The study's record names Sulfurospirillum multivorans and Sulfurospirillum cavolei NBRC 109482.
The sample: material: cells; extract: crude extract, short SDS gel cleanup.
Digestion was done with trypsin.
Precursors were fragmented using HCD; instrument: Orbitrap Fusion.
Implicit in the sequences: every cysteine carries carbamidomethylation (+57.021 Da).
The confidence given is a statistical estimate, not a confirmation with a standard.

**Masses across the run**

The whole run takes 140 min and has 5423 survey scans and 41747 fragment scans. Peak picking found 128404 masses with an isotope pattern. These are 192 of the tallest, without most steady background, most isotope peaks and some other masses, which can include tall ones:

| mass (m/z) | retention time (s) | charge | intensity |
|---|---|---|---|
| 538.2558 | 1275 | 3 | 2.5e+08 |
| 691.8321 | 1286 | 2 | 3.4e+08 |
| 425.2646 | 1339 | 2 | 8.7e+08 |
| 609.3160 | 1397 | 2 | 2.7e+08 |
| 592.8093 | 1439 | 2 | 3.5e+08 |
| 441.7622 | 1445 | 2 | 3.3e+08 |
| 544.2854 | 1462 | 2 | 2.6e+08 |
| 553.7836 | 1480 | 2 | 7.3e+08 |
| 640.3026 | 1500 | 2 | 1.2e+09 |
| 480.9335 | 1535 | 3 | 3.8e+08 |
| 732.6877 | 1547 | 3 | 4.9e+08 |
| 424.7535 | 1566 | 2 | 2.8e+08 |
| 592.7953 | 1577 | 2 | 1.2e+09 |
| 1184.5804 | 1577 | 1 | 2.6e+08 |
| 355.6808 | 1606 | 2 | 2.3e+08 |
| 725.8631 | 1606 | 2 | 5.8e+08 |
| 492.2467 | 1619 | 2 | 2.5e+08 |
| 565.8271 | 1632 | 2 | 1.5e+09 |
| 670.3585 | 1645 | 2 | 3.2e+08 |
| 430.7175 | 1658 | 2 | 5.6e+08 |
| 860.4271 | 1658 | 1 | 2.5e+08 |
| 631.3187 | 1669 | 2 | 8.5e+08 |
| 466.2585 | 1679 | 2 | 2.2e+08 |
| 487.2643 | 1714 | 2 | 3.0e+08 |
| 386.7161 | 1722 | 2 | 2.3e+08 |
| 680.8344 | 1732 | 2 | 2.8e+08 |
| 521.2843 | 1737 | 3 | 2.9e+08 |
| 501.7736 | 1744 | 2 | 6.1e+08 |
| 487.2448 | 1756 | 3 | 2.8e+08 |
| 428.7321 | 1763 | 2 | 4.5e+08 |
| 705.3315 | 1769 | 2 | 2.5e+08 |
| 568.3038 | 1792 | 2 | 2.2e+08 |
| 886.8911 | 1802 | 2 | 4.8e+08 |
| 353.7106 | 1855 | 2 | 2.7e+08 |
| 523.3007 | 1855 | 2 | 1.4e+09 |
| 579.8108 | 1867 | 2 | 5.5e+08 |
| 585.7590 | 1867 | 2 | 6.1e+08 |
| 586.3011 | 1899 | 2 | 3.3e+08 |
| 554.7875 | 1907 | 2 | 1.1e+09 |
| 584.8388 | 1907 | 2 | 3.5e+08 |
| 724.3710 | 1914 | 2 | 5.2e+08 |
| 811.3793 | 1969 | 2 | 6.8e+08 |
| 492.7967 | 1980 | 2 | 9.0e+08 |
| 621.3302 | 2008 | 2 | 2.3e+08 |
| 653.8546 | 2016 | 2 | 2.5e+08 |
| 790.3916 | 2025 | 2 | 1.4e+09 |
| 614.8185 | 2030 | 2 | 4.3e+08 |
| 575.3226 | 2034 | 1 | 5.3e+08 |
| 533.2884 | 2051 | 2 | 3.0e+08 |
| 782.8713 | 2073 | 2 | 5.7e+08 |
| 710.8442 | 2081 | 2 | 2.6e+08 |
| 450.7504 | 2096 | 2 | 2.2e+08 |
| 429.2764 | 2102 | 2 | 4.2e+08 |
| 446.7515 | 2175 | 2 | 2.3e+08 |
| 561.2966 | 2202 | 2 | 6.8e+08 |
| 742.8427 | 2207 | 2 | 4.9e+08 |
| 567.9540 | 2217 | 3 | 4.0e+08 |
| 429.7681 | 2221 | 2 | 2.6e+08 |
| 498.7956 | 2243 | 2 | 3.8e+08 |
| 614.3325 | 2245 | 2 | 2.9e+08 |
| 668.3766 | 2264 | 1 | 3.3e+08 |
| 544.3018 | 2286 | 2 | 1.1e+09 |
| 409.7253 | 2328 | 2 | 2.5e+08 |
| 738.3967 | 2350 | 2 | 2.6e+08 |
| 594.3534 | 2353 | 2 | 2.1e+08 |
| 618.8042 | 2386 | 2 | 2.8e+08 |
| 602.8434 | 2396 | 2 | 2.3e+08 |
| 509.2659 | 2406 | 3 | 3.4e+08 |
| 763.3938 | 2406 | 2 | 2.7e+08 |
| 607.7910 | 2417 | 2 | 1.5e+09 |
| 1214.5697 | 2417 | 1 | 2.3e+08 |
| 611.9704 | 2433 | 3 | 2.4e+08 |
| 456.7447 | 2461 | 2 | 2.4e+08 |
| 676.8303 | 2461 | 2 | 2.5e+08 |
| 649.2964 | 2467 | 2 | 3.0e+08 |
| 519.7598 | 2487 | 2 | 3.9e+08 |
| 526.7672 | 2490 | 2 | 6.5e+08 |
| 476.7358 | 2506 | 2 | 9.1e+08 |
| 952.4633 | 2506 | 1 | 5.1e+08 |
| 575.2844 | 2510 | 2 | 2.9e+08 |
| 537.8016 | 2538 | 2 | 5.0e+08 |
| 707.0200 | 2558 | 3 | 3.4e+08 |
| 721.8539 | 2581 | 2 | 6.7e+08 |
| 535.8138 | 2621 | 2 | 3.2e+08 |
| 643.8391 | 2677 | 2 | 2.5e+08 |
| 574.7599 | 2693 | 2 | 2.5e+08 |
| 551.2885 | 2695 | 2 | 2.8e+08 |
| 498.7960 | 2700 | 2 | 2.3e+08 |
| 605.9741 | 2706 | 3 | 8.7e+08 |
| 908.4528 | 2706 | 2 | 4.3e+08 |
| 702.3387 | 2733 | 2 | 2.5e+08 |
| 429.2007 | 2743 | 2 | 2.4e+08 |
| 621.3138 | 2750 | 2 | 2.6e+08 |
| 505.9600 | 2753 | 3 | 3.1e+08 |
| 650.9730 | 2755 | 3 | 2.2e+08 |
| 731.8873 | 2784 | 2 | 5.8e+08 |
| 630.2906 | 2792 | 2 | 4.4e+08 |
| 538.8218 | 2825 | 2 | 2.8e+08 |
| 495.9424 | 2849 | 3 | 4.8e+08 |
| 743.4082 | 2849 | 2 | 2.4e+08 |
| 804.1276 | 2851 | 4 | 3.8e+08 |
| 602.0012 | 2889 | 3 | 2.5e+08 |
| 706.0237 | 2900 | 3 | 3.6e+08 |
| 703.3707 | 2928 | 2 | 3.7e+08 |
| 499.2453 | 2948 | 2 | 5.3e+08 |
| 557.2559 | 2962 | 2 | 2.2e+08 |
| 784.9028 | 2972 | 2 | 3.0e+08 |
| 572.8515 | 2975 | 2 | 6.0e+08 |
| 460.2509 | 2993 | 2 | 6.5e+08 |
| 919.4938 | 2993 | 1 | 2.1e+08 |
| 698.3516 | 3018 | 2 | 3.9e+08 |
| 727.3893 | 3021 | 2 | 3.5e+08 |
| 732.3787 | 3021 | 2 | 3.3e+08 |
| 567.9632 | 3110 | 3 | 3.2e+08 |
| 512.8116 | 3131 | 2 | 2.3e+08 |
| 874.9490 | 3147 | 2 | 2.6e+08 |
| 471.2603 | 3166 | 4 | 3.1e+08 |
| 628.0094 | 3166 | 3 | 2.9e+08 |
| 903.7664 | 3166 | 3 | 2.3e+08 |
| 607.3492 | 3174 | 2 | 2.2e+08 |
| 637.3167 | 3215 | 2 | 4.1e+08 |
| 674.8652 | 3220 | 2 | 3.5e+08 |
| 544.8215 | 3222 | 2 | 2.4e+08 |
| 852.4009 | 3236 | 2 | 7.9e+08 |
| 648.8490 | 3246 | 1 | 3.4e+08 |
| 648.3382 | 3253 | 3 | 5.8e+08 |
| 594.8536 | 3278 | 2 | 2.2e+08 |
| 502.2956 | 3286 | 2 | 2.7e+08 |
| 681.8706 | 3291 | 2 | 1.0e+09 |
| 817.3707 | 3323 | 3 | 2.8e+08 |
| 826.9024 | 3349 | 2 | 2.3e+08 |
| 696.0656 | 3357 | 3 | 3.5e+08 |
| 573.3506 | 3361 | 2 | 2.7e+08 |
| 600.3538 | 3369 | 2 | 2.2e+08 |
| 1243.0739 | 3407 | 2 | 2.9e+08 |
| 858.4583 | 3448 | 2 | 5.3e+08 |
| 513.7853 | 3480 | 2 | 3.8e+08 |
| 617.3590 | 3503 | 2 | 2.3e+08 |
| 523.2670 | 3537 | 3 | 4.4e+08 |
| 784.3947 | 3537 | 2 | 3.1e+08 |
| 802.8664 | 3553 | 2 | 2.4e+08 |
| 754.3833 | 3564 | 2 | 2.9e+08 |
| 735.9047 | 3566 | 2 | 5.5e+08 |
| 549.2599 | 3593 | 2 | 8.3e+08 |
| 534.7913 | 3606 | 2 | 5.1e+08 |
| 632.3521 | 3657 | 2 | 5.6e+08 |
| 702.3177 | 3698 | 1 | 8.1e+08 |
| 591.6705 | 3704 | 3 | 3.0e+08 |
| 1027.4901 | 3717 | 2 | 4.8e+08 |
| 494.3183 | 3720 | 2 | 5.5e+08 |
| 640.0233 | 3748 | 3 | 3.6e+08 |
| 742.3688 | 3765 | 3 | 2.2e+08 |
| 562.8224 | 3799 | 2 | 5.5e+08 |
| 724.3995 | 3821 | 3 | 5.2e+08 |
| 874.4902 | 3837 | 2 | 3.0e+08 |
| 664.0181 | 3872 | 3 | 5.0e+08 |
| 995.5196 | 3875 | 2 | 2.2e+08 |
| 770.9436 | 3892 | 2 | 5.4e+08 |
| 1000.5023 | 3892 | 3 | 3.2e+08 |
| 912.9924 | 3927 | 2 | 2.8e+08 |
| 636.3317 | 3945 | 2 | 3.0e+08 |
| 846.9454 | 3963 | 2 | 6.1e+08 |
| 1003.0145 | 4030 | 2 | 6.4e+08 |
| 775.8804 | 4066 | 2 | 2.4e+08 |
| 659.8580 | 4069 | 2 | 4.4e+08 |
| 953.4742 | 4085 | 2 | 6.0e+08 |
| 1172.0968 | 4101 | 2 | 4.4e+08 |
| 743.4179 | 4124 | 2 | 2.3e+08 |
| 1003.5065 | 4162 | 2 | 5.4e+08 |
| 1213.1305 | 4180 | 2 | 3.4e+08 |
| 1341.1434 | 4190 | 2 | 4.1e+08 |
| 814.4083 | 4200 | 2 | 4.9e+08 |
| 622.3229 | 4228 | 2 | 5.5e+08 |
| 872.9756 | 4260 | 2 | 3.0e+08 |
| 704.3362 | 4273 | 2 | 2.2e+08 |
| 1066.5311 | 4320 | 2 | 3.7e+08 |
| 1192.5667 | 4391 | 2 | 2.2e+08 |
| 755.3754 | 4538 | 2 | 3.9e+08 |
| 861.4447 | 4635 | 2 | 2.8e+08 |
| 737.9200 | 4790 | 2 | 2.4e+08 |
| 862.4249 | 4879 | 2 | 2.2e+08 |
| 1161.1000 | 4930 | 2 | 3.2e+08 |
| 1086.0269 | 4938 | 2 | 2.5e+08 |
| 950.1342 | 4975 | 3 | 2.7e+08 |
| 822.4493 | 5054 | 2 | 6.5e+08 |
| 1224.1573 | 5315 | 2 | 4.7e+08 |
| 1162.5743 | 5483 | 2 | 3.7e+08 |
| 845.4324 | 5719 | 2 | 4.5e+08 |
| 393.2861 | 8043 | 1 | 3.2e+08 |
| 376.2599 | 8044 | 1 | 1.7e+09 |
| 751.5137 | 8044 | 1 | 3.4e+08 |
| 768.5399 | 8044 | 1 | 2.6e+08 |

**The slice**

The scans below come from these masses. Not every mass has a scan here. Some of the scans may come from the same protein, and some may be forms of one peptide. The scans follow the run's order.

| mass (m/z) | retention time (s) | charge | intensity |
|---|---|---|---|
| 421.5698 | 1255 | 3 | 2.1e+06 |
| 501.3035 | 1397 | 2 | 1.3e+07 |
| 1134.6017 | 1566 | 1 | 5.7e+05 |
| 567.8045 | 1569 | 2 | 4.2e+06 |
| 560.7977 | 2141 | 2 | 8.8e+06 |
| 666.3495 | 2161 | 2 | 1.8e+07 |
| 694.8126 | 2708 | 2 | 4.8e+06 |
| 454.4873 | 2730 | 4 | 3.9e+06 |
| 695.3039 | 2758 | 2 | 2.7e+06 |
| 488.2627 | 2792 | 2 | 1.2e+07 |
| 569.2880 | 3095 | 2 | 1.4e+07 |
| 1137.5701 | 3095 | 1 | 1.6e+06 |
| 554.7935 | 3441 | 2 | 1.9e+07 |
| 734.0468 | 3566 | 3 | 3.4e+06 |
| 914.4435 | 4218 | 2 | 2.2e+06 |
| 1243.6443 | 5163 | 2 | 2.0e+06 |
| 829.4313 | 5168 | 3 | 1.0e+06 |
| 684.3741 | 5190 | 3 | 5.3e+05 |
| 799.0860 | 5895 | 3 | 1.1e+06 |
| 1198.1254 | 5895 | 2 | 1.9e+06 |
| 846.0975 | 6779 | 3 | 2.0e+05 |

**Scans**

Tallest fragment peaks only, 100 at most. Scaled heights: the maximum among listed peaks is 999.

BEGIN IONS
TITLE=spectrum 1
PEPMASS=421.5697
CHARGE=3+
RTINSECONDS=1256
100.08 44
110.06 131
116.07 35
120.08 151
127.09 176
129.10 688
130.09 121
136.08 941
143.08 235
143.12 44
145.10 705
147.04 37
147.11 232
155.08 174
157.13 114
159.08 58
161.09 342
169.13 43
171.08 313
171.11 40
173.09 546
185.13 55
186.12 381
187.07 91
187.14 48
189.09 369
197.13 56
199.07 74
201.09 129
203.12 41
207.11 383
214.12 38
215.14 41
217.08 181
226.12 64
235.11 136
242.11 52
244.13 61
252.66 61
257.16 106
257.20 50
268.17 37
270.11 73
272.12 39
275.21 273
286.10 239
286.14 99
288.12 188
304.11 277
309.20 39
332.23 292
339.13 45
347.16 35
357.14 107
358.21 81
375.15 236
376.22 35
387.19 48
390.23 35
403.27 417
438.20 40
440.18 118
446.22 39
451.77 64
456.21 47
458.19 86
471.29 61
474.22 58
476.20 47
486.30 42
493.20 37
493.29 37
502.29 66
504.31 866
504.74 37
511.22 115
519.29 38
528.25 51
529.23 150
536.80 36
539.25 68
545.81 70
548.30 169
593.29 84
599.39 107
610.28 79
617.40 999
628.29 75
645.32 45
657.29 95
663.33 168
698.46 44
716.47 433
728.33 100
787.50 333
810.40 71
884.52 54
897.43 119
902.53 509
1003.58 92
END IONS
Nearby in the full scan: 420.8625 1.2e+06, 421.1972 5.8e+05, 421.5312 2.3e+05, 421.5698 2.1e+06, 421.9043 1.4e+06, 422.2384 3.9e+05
Peak labels:
ion	m/z
y1	147.11
y2	275.21
y3	332.23
y4	403.27
y5	504.31
y5(2+)	252.66
y6	617.40
y6(2+)	309.20
y7	716.47
y8	787.50
y9	902.53
y9(2+)	451.77
y10	1003.58
y10(2+)	502.29
y11(2+)	545.81
b2	173.09
b5	476.20
y1-H2O	129.10
y1-NH3	130.09
y2-H2O	257.20
y5-H2O	486.30
y6-H2O	599.39
y7-H2O	698.46
y9-H2O	884.52
y10-H2O(2+)	493.29
y11-H2O(2+)	536.80
b2-H2O	155.08
b3-H2O	242.11
b5-H2O	458.19
b6-H2O	529.23
b7-H2O	628.29
a2	145.10
internal AV-CO	143.12
internal DA-CO	159.08
internal TS-CO	161.09
internal TS-H2O	171.08
internal AV	171.11
internal GK	186.12
internal DA	187.07
internal LT-CO	187.14
internal TS	189.09
internal LT-H2O	197.13
internal TD-H2O	199.07
internal LT	215.14
internal TD	217.08
internal AGK	257.16
internal TDA-H2O	270.11
internal STD-H2O	286.10
internal DAV	286.14
internal TDA	288.12
internal STD	304.11
internal TAGK	358.21
internal STDA	375.15
internal TDAV	387.19
Likeliest peptide: ATSTDAVLTAGKK (high, 99%)
Protein: Teichoic acid export ATP-binding and carbohydrate-binding protein (SMUL_2558, A0AA86E0J0)
Probable co-eluting peptide: YAESFDGTDKK, charge 3, m/z 420.86; its peaks: b2 235.11, y3 390.23, y5 548.30, y6 663.33, y7 810.40, y8 897.43

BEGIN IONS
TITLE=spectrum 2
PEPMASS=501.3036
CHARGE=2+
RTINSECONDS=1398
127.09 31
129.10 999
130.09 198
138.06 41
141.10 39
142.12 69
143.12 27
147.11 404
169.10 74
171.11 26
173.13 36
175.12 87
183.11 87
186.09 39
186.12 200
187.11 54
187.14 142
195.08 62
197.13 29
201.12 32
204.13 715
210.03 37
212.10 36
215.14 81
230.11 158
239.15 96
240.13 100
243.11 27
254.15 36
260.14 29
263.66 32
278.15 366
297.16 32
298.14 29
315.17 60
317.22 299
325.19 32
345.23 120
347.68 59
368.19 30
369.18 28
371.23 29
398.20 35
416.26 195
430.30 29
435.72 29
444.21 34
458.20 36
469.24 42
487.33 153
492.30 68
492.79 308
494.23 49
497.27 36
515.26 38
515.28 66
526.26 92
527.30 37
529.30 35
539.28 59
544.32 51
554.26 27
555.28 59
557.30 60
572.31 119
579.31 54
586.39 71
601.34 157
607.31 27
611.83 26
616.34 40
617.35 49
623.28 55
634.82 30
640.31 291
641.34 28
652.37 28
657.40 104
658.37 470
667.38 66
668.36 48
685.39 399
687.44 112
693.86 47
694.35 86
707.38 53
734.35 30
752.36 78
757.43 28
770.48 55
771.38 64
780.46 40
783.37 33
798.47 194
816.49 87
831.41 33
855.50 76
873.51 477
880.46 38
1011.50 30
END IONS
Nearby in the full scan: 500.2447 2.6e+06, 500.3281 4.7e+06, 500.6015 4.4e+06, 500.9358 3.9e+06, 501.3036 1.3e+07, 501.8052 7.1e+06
Peak labels:
ion	m/z
y1	147.11
y2	204.13
y3	317.22
y4	430.30
y5	487.33
y6	586.39
y7	687.44
y8	816.49
y9	873.51
b2	186.12
b3	315.17
b5	515.28
b6	572.31
b7	685.39
b8	798.47
b9	855.50
y1-H2O	129.10
y1-NH3	130.09
y2-NH3	187.11
b2-NH3	169.10
b3-H2O	297.16
b3-NH3	298.14
b4-H2O	398.20
b5-H2O	497.27
b6-NH3	555.28
b7-H2O	667.38
b7-NH3	668.36
b8-H2O	780.46
a7	657.40
a8	770.48
parent-H2O(2+)	492.30
parent-NH3(2+)	492.79
internal GI-CO	143.12
internal GI	171.11
internal TV-CO	173.13
internal TV-H2O	183.11
internal TV	201.12
internal TVGI	371.23
Likeliest peptide: KGETVGIIGK (high, 99%)
Protein: Teichoic acid export ATP-binding and carbohydrate-binding protein (SMUL_2558, A0AA86E0J0)

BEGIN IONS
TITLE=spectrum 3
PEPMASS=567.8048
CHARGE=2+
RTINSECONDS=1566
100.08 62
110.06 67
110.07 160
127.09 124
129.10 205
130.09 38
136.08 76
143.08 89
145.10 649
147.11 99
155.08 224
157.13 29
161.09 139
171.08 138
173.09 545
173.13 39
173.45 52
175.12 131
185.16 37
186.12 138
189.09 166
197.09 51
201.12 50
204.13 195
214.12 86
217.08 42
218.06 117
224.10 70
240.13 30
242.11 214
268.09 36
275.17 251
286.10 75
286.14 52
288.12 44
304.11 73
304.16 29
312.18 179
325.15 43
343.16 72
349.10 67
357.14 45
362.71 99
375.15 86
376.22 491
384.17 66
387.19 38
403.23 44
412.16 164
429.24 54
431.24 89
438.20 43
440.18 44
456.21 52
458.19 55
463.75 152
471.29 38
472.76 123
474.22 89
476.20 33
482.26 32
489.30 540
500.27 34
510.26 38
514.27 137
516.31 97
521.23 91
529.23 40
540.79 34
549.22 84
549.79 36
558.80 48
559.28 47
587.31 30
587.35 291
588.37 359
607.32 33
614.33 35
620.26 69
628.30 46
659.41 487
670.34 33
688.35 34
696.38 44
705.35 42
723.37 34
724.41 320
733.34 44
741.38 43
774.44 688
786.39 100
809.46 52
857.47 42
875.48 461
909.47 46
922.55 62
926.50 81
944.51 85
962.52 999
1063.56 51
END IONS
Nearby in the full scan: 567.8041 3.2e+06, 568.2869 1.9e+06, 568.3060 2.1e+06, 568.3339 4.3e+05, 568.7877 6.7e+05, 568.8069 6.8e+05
Compared with scan 1, the neutral mass is about 128.09 Da lighter. Recurring here: that scan's b2, b5 and y1. Shifted by that mass: that scan's y3 to 204.13 (y2 here), y4 to 275.17 (y3 here), y5 to 376.22 (y4 here), y6 to 489.30 (y5 here), y7 to 588.37 (y6 here).
Peak labels:
ion	m/z
y1	147.11
y2	204.13
y3	275.17
y4	376.22
y5	489.30
y6	588.37
y7	659.41
y8	774.44
y9	875.48
y10	962.52
y11	1063.56
b2	173.09
b5	476.20
y1-H2O	129.10
y1-NH3	130.09
y2-H2O	186.12
y5-H2O	471.29
y9-H2O	857.47
y9-H2O(2+)	429.24
y10-H2O	944.51
y10-H2O(2+)	472.76
b2-H2O	155.08
b3-H2O	242.11
b4-H2O	343.16
b5-H2O	458.19
b6-H2O	529.23
b7-H2O	628.30
b8-H2O	741.38
a2	145.10
parent-H2O(2+)	558.80
internal TS-CO	161.09
internal TS-H2O	171.08
internal TS	189.09
internal TD	217.08
internal STD-H2O	286.10
internal DAV	286.14
internal TDA	288.12
internal STD	304.11
internal STDA	375.15
internal TDAV	387.19
Likeliest peptide: ATSTDAVLTAGK (high, 99%)
Protein: Teichoic acid export ATP-binding and carbohydrate-binding protein (SMUL_2558, A0AA86E0J0)

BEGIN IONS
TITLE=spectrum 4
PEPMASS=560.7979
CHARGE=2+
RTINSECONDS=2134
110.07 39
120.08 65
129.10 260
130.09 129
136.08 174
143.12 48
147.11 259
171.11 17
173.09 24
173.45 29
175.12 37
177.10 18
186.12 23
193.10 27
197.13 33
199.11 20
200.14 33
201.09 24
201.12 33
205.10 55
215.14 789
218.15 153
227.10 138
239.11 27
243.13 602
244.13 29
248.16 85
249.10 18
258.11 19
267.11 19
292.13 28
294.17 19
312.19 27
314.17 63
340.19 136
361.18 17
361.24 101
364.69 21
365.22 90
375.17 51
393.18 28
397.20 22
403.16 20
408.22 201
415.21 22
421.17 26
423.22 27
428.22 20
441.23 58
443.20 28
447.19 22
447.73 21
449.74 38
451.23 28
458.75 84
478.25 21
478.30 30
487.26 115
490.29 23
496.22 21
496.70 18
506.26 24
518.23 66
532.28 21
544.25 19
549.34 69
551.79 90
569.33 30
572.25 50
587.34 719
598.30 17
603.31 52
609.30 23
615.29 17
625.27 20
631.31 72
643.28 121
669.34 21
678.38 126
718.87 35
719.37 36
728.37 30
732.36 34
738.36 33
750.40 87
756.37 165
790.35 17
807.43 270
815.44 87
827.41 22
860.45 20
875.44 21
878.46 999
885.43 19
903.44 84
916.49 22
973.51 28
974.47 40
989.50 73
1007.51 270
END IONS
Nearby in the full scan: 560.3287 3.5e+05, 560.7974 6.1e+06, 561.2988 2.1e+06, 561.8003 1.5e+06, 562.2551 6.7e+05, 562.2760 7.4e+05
Peak labels:
ion	m/z
y1	147.11
y2	218.15
y3	365.22
y4	478.30
y5	549.34
y6	678.38
y7	815.44
y7(2+)	408.22
y8	916.49
y8(2+)	458.75
y9	973.51
y9(2+)	487.26
b2	205.10
b4	443.20
b5	572.25
b6	643.28
b7	756.37
b8	903.44
b9	974.47
y1-H2O	129.10
y1-NH3	130.09
y2-H2O	200.14
y2-NH3	201.12
y8-H2O(2+)	449.74
y9-H2O(2+)	478.25
b6-H2O	625.27
b7-H2O	738.36
b8-H2O	885.43
a2	177.10
a4	415.21
a5	544.25
a6	615.29
a7	728.37
a8	875.44
parent-H2O(2+)	551.79
internal EAI	314.17
internal HEAI	451.23
Imm-H	110.07
Imm-F	120.08
Likeliest peptide: FGTHEAIFAK (fairly high, 90%)
Protein: Teichoic acid export ATP-binding and carbohydrate-binding protein (SMUL_2558, A0AA86E0J0)

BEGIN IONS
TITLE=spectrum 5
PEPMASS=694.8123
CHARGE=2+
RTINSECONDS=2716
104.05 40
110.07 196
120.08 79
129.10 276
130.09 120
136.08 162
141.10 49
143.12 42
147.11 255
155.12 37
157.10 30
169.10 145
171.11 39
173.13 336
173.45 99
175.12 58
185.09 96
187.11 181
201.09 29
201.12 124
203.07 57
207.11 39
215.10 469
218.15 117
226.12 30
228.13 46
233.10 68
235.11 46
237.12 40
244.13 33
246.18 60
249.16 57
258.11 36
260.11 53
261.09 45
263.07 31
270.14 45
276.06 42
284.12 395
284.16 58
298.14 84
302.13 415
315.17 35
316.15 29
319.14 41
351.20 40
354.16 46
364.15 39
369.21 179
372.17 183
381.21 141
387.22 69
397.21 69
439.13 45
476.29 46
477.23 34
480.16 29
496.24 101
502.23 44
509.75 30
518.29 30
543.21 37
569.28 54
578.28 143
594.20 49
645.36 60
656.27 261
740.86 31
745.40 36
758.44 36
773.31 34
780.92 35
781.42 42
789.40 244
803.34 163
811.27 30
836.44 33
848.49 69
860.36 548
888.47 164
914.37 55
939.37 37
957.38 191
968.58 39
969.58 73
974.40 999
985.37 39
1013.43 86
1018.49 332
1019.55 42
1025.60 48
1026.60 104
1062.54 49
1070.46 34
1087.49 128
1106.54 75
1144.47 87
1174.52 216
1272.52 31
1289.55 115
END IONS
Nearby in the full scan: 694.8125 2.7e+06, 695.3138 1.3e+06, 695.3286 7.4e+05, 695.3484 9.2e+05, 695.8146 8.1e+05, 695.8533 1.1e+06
Peak labels:
ion	m/z
y1	147.11
y2	218.15
y3	381.21
y4	496.24
y5	656.27
y6	803.34
y7	860.36
y8	974.40
y9	1087.49
y10	1174.52
y11	1289.55
b2	215.10
b3	302.13
y1-H2O	129.10
y1-NH3	130.09
y2-NH3	201.12
y8-NH3	957.38
y9-NH3	1070.46
y11-NH3	1272.52
b3-H2O	284.12
b4-H2O	397.21
a2	187.11
internal DS	203.07
internal YA-CO	207.11
internal IN	228.13
internal YA	235.11
internal CD	276.06
internal DSI-H2O	298.14
internal SIN	315.17
internal DSI	316.15
internal NGF	319.14
internal CDY	439.13
internal GFCD	480.16
Imm-F	120.08
Imm-Y	136.08
Likeliest peptide: VDSINGFCDYAK (high, 99%)
Protein: Ester cyclase (SMUL_0457, A0AA86DX83)

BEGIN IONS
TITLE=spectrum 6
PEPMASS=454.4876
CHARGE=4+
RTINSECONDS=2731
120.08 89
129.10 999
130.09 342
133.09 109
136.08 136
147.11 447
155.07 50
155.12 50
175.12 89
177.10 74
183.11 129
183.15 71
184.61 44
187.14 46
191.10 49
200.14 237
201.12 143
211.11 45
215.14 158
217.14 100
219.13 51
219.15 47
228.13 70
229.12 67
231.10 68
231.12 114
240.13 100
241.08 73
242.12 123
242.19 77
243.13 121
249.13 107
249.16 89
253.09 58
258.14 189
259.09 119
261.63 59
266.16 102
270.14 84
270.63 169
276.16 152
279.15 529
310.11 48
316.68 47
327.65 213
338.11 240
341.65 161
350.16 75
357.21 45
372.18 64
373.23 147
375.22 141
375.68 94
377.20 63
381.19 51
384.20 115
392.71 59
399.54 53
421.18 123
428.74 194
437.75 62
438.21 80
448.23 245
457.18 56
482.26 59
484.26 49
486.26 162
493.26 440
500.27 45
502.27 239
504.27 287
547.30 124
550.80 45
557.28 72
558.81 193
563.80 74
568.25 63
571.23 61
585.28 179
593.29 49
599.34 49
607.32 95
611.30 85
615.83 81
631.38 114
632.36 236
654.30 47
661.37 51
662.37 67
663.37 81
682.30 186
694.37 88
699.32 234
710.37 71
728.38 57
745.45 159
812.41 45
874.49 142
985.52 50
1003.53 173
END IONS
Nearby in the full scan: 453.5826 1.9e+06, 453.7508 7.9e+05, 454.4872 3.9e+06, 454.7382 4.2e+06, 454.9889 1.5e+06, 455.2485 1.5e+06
Peak labels:
ion	m/z
y1	147.11
y2	276.16
y3	375.22
y4	504.27
y5	632.36
y5(2+)	316.68
y6	745.45
y6(2+)	373.23
y7	874.49
y7(2+)	437.75
y8	1003.53
y8(2+)	502.27
y9(2+)	558.81
y10(2+)	615.83
b2	266.16
b3	381.19
b3(2+)	191.10
b4	438.21
b5	585.28
b6	699.32
b6(2+)	350.16
b7	812.41
y1-H2O	129.10
y1-NH3	130.09
y2-H2O	258.14
y3-H2O	357.21
y4-H2O	486.26
y7-H2O(2+)	428.74
y8-H2O	985.52
y8-H2O(2+)	493.26
y10-NH3(2+)	607.32
b2-NH3	249.13
b4-NH3	421.18
b5-NH3	568.25
b6-NH3	682.30
b6-NH3(2+)	341.65
a5	557.28
internal NI-CO	200.14
internal EV-CO	201.12
internal EV-H2O	211.11
internal IE-CO	215.14
internal NI	228.13
internal EV	229.12
internal EE-CO	231.10
internal EE-H2O	241.08
internal LK	242.19
internal IE	243.13
internal HD	253.09
internal EE	259.09
internal HDG	310.11
internal IEE	372.18
internal HDGF	457.18
internal EELK	500.27
Imm-F	120.08
Likeliest peptide: KHDGFNIEELKEVEK (high, 99%)
Protein: Teichoic acid export ATP-binding and carbohydrate-binding protein (SMUL_2558, A0AA86E0J0)

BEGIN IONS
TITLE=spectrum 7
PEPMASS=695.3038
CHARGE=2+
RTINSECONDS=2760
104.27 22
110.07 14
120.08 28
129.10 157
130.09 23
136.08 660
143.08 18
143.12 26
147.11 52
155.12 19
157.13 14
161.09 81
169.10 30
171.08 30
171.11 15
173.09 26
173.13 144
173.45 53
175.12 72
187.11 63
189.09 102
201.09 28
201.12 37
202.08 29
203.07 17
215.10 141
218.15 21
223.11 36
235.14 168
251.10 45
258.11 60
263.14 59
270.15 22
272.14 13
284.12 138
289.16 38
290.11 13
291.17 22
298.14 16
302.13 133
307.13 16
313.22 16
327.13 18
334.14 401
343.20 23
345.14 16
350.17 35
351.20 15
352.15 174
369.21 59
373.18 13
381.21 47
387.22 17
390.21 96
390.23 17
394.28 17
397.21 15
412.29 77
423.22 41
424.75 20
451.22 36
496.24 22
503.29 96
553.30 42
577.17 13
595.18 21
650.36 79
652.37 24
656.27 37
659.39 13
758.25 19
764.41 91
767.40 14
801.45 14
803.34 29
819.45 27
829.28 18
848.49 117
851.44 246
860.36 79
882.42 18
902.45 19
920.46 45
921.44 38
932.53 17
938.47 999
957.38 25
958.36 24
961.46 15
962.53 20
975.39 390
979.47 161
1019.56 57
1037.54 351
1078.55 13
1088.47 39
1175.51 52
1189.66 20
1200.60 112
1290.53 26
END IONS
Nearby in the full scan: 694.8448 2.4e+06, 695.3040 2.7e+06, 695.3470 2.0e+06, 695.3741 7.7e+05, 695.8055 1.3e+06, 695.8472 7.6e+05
Relative to scan 5, this peptide measures about 0.98 Da heavier. Recurring here: scan 5's b3, y1, y2, y3, y4, y5, y6 and y7. Moved by the same mass: scan 5's y8 to 975.39, y9 to 1088.47, y10 to 1175.51, y11 to 1290.53.
Peak labels:
ion	m/z
y1	147.11
y2	218.15
y3	381.21
y4	496.24
y5	656.27
y6	803.34
y7	860.36
y8	975.39
y9	1088.47
y10	1175.51
y11	1290.53
b2	215.10
b3	302.13
y1-H2O	129.10
y1-NH3	130.09
y2-NH3	201.12
y8-H2O	957.38
y8-NH3	958.36
b3-H2O	284.12
b4-H2O	397.21
a2	187.11
Imm-F	120.08
Imm-Y	136.08
Likeliest peptide: VDSIN[Deamidated]GFCDYAK (high, 99%)
Protein: Ester cyclase (SMUL_0457, A0AA86DX83)

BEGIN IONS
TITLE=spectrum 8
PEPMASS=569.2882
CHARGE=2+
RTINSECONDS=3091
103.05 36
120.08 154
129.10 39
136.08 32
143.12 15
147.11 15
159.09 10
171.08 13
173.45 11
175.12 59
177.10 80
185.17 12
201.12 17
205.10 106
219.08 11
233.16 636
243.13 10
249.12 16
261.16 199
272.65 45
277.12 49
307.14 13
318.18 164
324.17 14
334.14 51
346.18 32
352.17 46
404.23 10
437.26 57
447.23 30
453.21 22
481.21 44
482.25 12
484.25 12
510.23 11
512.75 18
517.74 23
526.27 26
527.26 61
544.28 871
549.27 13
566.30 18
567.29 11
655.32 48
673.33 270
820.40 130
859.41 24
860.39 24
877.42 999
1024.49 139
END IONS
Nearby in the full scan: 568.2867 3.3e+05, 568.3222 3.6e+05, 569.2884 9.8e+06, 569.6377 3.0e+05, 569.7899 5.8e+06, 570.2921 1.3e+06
Peak labels:
ion	m/z
y1	175.12
y3	346.18
y4	447.23
y5	544.28
y5(2+)	272.65
y6	673.33
y7	820.40
y8	877.42
y9	1024.49
y9(2+)	512.75
b2	261.16
b3	318.18
y5-H2O	526.27
y5-NH3	527.26
y6-H2O	655.32
y8-H2O	859.41
y8-NH3	860.39
a2	233.16
internal FG-CO	177.10
internal FG	205.10
internal FE-CO	249.12
internal FE	277.12
internal GFE	334.14
internal FGF	352.17
internal FGFE	481.21
Imm-F	120.08
Likeliest peptide: LFGFEPTGNR (high, 99%)
Protein: Ester cyclase (SMUL_0457, A0AA86DX83)

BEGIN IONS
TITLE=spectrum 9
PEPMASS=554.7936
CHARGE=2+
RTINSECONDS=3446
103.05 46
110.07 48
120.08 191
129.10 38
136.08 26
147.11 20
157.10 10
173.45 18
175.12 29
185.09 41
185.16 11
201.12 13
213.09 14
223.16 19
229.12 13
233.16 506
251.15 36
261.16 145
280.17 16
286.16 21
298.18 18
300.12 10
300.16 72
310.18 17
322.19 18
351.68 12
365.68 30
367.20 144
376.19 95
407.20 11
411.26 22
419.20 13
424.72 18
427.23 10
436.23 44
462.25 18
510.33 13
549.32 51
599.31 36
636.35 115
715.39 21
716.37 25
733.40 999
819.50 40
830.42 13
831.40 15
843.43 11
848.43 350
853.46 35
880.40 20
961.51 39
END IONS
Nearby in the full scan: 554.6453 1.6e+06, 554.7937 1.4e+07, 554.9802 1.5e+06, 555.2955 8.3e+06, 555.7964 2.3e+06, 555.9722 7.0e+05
Peak labels:
ion	m/z
y1	175.12
y2	322.19
y3	436.23
y4	549.32
y5	636.35
y6	733.40
y6(2+)	367.20
y7	848.43
y7(2+)	424.72
y8	961.51
b2	261.16
b3	376.19
y3-NH3	419.20
y6-H2O	715.39
y6-NH3	716.37
y7-H2O	830.42
y7-NH3	831.40
a2	233.16
internal PS-CO	157.10
internal PS	185.09
internal SL	201.12
internal DP	213.09
internal LD	229.12
internal PSL-H2O	280.17
internal PSL	298.18
internal DPS	300.12
Imm-F	120.08
Likeliest peptide: FLDPSLNFR (high, 99%)
Protein: Ester cyclase (SMUL_0457, A0AA86DX83)

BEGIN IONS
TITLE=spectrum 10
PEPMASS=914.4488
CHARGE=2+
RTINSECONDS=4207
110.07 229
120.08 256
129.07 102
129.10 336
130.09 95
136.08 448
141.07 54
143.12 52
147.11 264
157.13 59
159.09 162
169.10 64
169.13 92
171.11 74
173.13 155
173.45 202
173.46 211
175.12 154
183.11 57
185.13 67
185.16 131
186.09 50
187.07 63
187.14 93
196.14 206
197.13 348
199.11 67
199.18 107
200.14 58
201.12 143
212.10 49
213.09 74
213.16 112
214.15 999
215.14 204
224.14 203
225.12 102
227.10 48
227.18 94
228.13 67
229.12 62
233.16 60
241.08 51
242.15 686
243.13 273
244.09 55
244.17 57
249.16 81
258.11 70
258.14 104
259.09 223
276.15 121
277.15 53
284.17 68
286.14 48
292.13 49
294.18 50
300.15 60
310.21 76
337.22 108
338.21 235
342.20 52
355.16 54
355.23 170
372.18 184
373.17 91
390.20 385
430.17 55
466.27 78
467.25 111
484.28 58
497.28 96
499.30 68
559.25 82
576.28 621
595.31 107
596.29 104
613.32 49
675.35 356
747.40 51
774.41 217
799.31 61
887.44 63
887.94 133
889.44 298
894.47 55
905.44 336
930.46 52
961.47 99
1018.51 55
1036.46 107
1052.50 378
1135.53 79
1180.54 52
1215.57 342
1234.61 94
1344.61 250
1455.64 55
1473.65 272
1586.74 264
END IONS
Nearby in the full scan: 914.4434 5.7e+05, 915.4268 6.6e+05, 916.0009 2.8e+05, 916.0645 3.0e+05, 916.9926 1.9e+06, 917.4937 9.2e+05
Peak labels:
ion	m/z
y1	147.11
y2	276.15
y3	390.20
y4	576.28
y5	675.35
y6	774.41
y7	889.44
y8	1052.50
y9	1215.57
y10	1344.61
y11	1473.65
y12	1586.74
b2	242.15
b3	355.23
b4	484.28
b5	613.32
y1-H2O	129.10
y1-NH3	130.09
y2-H2O	258.14
y3-NH3	373.17
y4-NH3	559.25
y11-H2O	1455.64
b2-H2O	224.14
b2-NH3	225.12
b3-H2O	337.22
b3-NH3	338.21
b4-H2O	466.27
b4-NH3	467.25
b5-H2O	595.31
b5-NH3	596.29
b8-H2O	1036.46
b9-H2O	1135.53
a2	214.15
parent-H2O(2+)	905.44
internal II-CO	199.18
internal IE-CO	215.14
internal II	227.18
internal EE-H2O	241.08
internal IE	243.13
internal NE	244.09
internal EE	259.09
internal IEE	372.18
internal WNE	430.17
Imm-Y	136.08
Imm-W	159.09
Likeliest peptide: QIIEEYYDVVWNEK (high, 99%)
Protein: Ester cyclase (SMUL_0457, A0AA86DX83)

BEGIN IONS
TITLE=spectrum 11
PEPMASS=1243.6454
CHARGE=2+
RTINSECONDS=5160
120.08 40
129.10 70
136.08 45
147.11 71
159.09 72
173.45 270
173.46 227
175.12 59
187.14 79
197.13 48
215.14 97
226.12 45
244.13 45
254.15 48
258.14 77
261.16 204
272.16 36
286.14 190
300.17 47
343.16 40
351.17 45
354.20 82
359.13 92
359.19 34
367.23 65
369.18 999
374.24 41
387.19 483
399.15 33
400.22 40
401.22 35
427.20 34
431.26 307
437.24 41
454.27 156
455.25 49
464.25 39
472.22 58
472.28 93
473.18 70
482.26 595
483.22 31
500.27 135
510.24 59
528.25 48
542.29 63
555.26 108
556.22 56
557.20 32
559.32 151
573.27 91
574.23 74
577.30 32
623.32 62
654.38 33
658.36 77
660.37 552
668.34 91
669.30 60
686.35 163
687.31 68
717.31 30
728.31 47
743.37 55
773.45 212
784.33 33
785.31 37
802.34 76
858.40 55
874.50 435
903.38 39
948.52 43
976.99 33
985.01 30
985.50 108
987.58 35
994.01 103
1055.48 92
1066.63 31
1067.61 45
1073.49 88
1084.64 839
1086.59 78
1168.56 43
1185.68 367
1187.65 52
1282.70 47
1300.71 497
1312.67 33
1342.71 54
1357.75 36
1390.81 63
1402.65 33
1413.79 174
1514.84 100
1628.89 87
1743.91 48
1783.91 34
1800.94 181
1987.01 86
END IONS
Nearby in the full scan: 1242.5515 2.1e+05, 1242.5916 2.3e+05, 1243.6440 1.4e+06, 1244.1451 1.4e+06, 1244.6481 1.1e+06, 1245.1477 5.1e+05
Peak labels:
ion	m/z
y1	147.11
y2	261.16
y3	374.24
y4	431.26
y5	559.32
y6	660.37
y7	773.45
y8	874.50
y9	987.58
y10	1084.64
y11	1185.68
y12	1300.71
y13	1413.79
y14	1514.84
y15	1628.89
y16	1743.91
y17	1800.94
y18	1987.01
y18(2+)	994.01
b3	286.14
b4	387.19
b5	500.27
b6	686.35
b7	743.37
b8	858.40
b10	1073.49
b13	1402.65
y1-H2O	129.10
y2-NH3	244.13
y5-NH3	542.29
y10-H2O	1066.63
y10-NH3	1067.61
y12-H2O	1282.70
y17-NH3	1783.91
y18-H2O(2+)	985.01
y18-NH3(2+)	985.50
b4-H2O	369.18
b5-H2O	482.26
b6-H2O	668.34
b10-H2O	1055.48
b11-H2O	1168.56
a3	258.14
a4	359.19
a5	472.28
a6	658.36
internal IT-CO	187.14
internal IT-H2O	197.13
internal IT	215.14
internal GIT-H2O	254.15
internal GIT	272.16
internal IW	300.17
internal WGD	359.13
internal LTQG	400.22
internal TIW	401.22
internal IWGD	472.22
internal WGDN	473.18
internal PITLTQ	654.38
Imm-W	159.09
Likeliest peptide: DGITIWGDNTIDTPITLTQGLNK (high, 99%)
Protein: Teichoic acid export ATP-binding and carbohydrate-binding protein (SMUL_2558, A0AA86E0J0)

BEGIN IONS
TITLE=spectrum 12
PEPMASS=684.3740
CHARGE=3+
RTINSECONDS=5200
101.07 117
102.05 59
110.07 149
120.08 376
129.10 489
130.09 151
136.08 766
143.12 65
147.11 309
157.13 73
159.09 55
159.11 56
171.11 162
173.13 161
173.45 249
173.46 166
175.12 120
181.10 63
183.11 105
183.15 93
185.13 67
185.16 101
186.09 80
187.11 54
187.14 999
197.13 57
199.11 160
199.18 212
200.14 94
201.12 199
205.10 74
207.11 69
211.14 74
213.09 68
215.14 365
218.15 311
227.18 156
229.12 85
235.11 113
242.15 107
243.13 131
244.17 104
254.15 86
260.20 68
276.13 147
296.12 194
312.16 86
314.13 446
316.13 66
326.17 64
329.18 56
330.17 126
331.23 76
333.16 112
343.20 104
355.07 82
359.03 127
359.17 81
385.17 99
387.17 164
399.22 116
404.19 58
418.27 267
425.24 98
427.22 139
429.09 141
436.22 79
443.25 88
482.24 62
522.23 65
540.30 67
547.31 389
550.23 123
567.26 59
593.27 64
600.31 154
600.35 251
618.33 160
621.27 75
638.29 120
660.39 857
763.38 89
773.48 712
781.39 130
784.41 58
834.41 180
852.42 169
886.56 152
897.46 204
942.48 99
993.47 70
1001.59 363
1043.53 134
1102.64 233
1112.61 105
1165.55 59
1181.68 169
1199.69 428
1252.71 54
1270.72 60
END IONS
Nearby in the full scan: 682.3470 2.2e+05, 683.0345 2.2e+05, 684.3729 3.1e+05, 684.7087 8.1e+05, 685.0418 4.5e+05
Peak labels:
ion	m/z
y1	147.11
y2	218.15
y3	331.23
y4	418.27
y5	547.31
y6	660.39
y7	773.48
y8	886.56
y9	1001.59
y10	1102.64
y11	1199.69
y11(2+)	600.35
y12	1270.72
b2	215.14
b3	343.20
b6	618.33
b7	781.39
b8	852.42
b11	1165.55
y1-H2O	129.10
y1-NH3	130.09
y2-H2O	200.14
y2-NH3	201.12
y11-H2O	1181.68
y12-H2O	1252.71
b2-H2O	197.13
b3-NH3	326.17
b6-H2O	600.31
b7-H2O	763.38
b8-H2O	834.41
a2	187.14
internal IA-CO	157.13
internal PT-CO	171.11
internal PT-H2O	181.10
internal IA	185.13
internal QG	186.09
internal PT	199.11
internal II-CO	199.18
internal GF	205.10
internal AY-CO	207.11
internal II	227.18
internal DI	229.12
internal AY	235.11
internal IQ	242.15
internal LE	243.13
internal GFA	276.13
internal PTD-H2O	296.12
internal TDI-H2O	312.16
internal PTD	314.13
internal TDI	330.17
internal QGF	333.16
internal APTD	385.17
internal QGFA	404.19
internal PTDI	427.22
internal TDII	443.25
internal PTDII	540.30
Imm-Q	101.07
Imm-E	102.05
Imm-F	120.08
Imm-Y	136.08
Likeliest peptide: TIQGFAYAPTDIILESIAK (high, 99%)
Protein: Teichoic acid export ATP-binding and carbohydrate-binding protein (SMUL_2558, A0AA86E0J0)

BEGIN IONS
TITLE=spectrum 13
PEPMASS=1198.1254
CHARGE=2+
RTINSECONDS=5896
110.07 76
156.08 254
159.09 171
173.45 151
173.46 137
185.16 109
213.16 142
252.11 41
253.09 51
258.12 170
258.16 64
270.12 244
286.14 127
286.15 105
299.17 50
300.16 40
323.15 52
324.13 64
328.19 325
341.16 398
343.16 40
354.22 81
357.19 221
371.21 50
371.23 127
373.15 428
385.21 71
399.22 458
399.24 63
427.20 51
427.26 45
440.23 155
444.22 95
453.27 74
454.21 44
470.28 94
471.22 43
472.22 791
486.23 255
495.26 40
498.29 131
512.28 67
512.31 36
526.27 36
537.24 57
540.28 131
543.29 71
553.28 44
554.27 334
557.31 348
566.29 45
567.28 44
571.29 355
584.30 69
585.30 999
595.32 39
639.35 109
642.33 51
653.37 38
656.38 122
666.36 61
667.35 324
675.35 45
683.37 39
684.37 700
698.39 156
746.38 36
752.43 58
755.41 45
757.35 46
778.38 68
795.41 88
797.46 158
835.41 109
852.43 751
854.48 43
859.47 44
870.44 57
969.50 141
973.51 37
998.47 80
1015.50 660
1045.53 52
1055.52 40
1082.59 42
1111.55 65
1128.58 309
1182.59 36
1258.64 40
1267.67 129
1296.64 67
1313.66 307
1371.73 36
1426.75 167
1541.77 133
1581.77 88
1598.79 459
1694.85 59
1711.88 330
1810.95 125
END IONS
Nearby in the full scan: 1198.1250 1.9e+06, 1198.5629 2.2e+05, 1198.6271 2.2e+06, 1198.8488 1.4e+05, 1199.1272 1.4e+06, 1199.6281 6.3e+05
Peak labels:
ion	m/z
y1	156.08
y2	270.12
y3	341.16
y4	440.23
y5	554.27
y6	667.35
y7	795.41
y8	852.43
y9	1015.50
y10	1128.58
y12	1313.66
y13	1426.75
y14	1541.77
y15	1598.79
y16	1711.88
y17	1810.95
b2	213.16
b3	328.19
b4	399.22
b5	585.30
b6	684.37
b7	797.46
b8	854.48
b9	969.50
b10	1082.59
b12	1267.67
y2-H2O	252.11
y2-NH3	253.09
y3-H2O	323.15
y3-NH3	324.13
y5-NH3	537.24
y7-NH3	778.38
y8-NH3	835.41
y9-NH3	998.47
y10-NH3	1111.55
y11-NH3	1182.59
y12-NH3	1296.64
y15-NH3	1581.77
y16-NH3	1694.85
b6-H2O	666.36
a2	185.16
a4	371.23
a5	557.31
a6	656.38
internal AW	258.12
internal WV-CO	258.16
internal VDA	286.14
internal WV	286.15
internal LNA	299.17
internal DLN	343.16
internal AWV	357.19
internal DAW	373.15
internal VLGD	385.21
internal WVL	399.24
internal AWVL	470.28
internal VDAW	472.22
Imm-H	110.07
Imm-W	159.09
Likeliest peptide: IVDAWVLGDLNALYGQLNVANH (high, 99%)
Protein: Ester cyclase (SMUL_0457, A0AA86DX83)

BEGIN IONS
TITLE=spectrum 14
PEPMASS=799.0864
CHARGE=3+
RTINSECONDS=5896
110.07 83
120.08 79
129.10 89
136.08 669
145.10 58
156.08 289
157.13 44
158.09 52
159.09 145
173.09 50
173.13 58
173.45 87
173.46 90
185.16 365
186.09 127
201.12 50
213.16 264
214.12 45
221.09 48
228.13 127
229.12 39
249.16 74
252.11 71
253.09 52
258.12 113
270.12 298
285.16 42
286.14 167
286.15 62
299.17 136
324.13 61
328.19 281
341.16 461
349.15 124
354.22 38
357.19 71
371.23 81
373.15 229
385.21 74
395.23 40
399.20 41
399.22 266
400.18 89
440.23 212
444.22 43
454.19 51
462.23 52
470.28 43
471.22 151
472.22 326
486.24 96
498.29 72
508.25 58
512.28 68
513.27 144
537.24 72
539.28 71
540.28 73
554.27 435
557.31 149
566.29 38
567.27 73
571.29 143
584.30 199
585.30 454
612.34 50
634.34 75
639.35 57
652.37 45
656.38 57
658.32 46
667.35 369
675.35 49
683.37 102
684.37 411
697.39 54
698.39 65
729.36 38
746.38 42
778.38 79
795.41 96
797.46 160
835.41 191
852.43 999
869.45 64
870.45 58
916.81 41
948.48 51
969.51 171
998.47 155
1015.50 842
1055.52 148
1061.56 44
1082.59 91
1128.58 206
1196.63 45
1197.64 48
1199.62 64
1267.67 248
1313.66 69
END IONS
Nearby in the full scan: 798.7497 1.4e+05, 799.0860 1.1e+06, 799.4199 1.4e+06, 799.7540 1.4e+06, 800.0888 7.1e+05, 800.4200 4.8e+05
The same neutral mass as scan 13, at another charge and at about the same time. Shared peaks include that scan's y4, y5, y6, y7, y8, y9, y10 and y12.
Peak labels:
ion	m/z
y1	156.08
y2	270.12
y3	341.16
y4	440.23
y5	554.27
y6	667.35
y7	795.41
y8	852.43
y9	1015.50
y9(2+)	508.25
y10	1128.58
y11	1199.62
y12	1313.66
b2	213.16
b3	328.19
b4	399.22
b5	585.30
b6	684.37
b7	797.46
b9	969.51
b10	1082.59
b11	1196.63
b12	1267.67
y2-H2O	252.11
y2-NH3	253.09
y3-NH3	324.13
y5-NH3	537.24
y7-NH3	778.38
y8-NH3	835.41
y9-NH3	998.47
a2	185.16
a4	371.23
a5	557.31
a6	656.38
internal NA-CO	158.09
internal NA	186.09
internal DL-CO	201.12
internal NV	214.12
internal YG	221.09
internal LN	228.13
internal DL	229.12
internal AW	258.12
internal NVA	285.16
internal VDA	286.14
internal WV	286.15
internal LNA	299.17
internal YGQ	349.15
internal AWV	357.19
internal DAW	373.15
internal VLGD	385.21
internal NVAN	399.20
internal GDLN	400.18
internal NALY	462.23
internal AWVL	470.28
internal VDAW	472.22
Imm-H	110.07
Imm-Y	136.08
Imm-W	159.09
b11 M+1	1197.64
Likeliest peptide: IVDAWVLGDLNALYGQLNVANH (high, 99%)
Protein: Ester cyclase (SMUL_0457, A0AA86DX83)

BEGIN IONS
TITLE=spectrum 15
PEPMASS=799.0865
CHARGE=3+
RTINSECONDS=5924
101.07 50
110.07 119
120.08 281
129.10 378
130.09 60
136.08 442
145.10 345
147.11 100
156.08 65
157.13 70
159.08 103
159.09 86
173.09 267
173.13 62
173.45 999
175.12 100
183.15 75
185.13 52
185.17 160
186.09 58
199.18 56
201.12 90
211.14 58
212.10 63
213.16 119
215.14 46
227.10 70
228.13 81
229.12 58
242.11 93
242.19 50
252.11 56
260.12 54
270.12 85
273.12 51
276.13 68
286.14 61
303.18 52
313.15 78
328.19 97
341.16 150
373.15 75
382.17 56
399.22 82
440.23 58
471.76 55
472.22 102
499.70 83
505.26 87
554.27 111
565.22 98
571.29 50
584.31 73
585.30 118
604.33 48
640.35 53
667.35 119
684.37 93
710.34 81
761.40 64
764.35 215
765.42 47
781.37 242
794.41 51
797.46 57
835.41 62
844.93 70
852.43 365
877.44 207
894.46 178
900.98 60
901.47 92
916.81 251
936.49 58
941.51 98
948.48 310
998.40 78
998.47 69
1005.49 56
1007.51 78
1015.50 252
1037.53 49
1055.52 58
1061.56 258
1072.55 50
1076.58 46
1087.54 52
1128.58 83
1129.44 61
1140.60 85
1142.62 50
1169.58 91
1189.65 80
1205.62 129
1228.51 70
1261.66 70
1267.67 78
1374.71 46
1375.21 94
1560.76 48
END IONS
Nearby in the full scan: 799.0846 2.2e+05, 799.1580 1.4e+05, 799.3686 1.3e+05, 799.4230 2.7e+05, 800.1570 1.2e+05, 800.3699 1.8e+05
Same precursor as scan 14 and at about the same time. The peaks in common include that scan's y2, y3, y4, y5, y6, y8, y9 and y10.
Peak labels:
ion	m/z
y1	156.08
y2	270.12
y3	341.16
y4	440.23
y5	554.27
y6	667.35
y8	852.43
y9	1015.50
y10	1128.58
b2	213.16
b3	328.19
b4	399.22
b5	585.30
b6	684.37
b7	797.46
b12	1267.67
y2-H2O	252.11
y4-NH3(2+)	212.10
y8-NH3	835.41
y9-NH3	998.47
a2	185.17
internal VDA	286.14
internal DAW	373.15
internal VDAW	472.22
Imm-Q	101.07
Imm-H	110.07
Imm-Y	136.08
Imm-W	159.09
Likeliest peptide: IVDAWVLGDLNALYGQLNVANH (high, 99%)
Protein: Ester cyclase (SMUL_0457, A0AA86DX83)

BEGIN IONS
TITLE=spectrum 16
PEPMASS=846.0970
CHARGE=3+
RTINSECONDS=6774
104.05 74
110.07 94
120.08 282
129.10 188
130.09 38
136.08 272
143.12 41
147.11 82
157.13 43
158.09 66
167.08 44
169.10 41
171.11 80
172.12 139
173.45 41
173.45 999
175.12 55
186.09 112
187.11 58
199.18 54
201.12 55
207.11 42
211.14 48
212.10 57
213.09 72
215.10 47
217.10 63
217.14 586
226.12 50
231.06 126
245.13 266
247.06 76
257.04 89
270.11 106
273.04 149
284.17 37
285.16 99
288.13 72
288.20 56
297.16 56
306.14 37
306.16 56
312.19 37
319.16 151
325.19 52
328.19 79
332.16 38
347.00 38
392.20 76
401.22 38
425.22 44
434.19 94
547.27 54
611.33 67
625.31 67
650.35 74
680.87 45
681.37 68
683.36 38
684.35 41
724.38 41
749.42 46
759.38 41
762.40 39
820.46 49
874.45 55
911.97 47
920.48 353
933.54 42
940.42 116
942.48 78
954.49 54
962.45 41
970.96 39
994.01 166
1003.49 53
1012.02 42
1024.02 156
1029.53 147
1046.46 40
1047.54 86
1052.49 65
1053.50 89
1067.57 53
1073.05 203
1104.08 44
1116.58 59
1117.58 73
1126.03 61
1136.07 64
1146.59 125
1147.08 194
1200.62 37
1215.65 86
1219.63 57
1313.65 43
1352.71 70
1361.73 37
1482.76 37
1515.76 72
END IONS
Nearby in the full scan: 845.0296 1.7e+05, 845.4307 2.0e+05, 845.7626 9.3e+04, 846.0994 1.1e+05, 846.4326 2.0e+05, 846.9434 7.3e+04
Peak labels:
ion	m/z
y1	147.11
y3	319.16
y4	434.19
y5	547.27
y8	874.45
y9	1003.49
y10	1116.58
y11	1215.65
y12	1352.71
y13	1515.76
y16(2+)	920.48
y17(2+)	994.01
y18(2+)	1029.53
y19(2+)	1073.05
y20(2+)	1146.59
b2	245.13
b3	392.20
y1-H2O	129.10
y1-NH3	130.09
y16-NH3(2+)	911.97
a2	217.14
internal FSA-H2O	288.13
internal FSA	306.14
internal PNL	325.19
internal DIV	328.19
internal PNLYH	625.31
internal PNLYHV	724.38
Imm-M	104.05
Imm-H	110.07
Imm-F	120.08
Imm-Y	136.08
y10 M+1	1117.58
y20(2+) M+1	1147.08
Likeliest peptide: MLFSAFPNLYHVIEDIVIDGDK (high, 98%)
Protein: Ester cyclase (SMUL_0457, A0AA86DX83)

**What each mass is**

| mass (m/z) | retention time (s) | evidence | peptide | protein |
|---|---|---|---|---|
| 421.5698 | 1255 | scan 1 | ATSTDAVLTAGKK | Teichoic acid export ATP-binding and carbohydrate-binding protein (A0AA86E0J0) |
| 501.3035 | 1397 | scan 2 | KGETVGIIGK | Teichoic acid export ATP-binding and carbohydrate-binding protein (A0AA86E0J0) |
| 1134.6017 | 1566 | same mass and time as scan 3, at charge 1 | ATSTDAVLTAGK | Teichoic acid export ATP-binding and carbohydrate-binding protein (A0AA86E0J0) |
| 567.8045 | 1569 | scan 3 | ATSTDAVLTAGK | Teichoic acid export ATP-binding and carbohydrate-binding protein (A0AA86E0J0) |
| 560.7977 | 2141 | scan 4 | FGTHEAIFAK | Teichoic acid export ATP-binding and carbohydrate-binding protein (A0AA86E0J0) |
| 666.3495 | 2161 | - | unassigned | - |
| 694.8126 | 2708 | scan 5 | VDSINGFCDYAK | Ester cyclase (A0AA86DX83) |
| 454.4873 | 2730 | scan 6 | KHDGFNIEELKEVEK | Teichoic acid export ATP-binding and carbohydrate-binding protein (A0AA86E0J0) |
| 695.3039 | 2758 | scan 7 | VDSIN[Deamidated]GFCDYAK | Ester cyclase (A0AA86DX83) |
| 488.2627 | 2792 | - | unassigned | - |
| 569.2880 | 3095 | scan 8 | LFGFEPTGNR | Ester cyclase (A0AA86DX83) |
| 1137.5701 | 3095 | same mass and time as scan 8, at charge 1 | LFGFEPTGNR | Ester cyclase (A0AA86DX83) |
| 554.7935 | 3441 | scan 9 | FLDPSLNFR | Ester cyclase (A0AA86DX83) |
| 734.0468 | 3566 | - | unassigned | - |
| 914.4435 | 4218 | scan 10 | QIIEEYYDVVWNEK | Ester cyclase (A0AA86DX83) |
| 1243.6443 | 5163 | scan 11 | DGITIWGDNTIDTPITLTQGLNK | Teichoic acid export ATP-binding and carbohydrate-binding protein (A0AA86E0J0) |
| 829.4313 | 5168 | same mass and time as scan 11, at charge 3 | DGITIWGDNTIDTPITLTQGLNK | Teichoic acid export ATP-binding and carbohydrate-binding protein (A0AA86E0J0) |
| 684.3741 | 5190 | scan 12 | TIQGFAYAPTDIILESIAK | Teichoic acid export ATP-binding and carbohydrate-binding protein (A0AA86E0J0) |
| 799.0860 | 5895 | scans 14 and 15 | IVDAWVLGDLNALYGQLNVANH | Ester cyclase (A0AA86DX83) |
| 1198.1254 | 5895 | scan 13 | IVDAWVLGDLNALYGQLNVANH | Ester cyclase (A0AA86DX83) |
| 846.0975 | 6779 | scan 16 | MLFSAFPNLYHVIEDIVIDGDK | Ester cyclase (A0AA86DX83) |

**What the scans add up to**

- Scans 1, 2, 3, 4, 6, 11 and 12: 7 peptides of Teichoic acid export ATP-binding and carbohydrate-binding protein (SMUL_2558, A0AA86E0J0). These scans cover residues 52-61, 245-259, 282-291, 300-312, 338-360 and 408-426 of its 426 residues.
- Scans 5, 7, 8, 9, 10, 13, 14, 15 and 16: 6 peptides of Ester cyclase (SMUL_0457, A0AA86DX83). These scans cover residues 7-20, 28-36, 43-76, 91-100 and 116-137 of its 137 residues.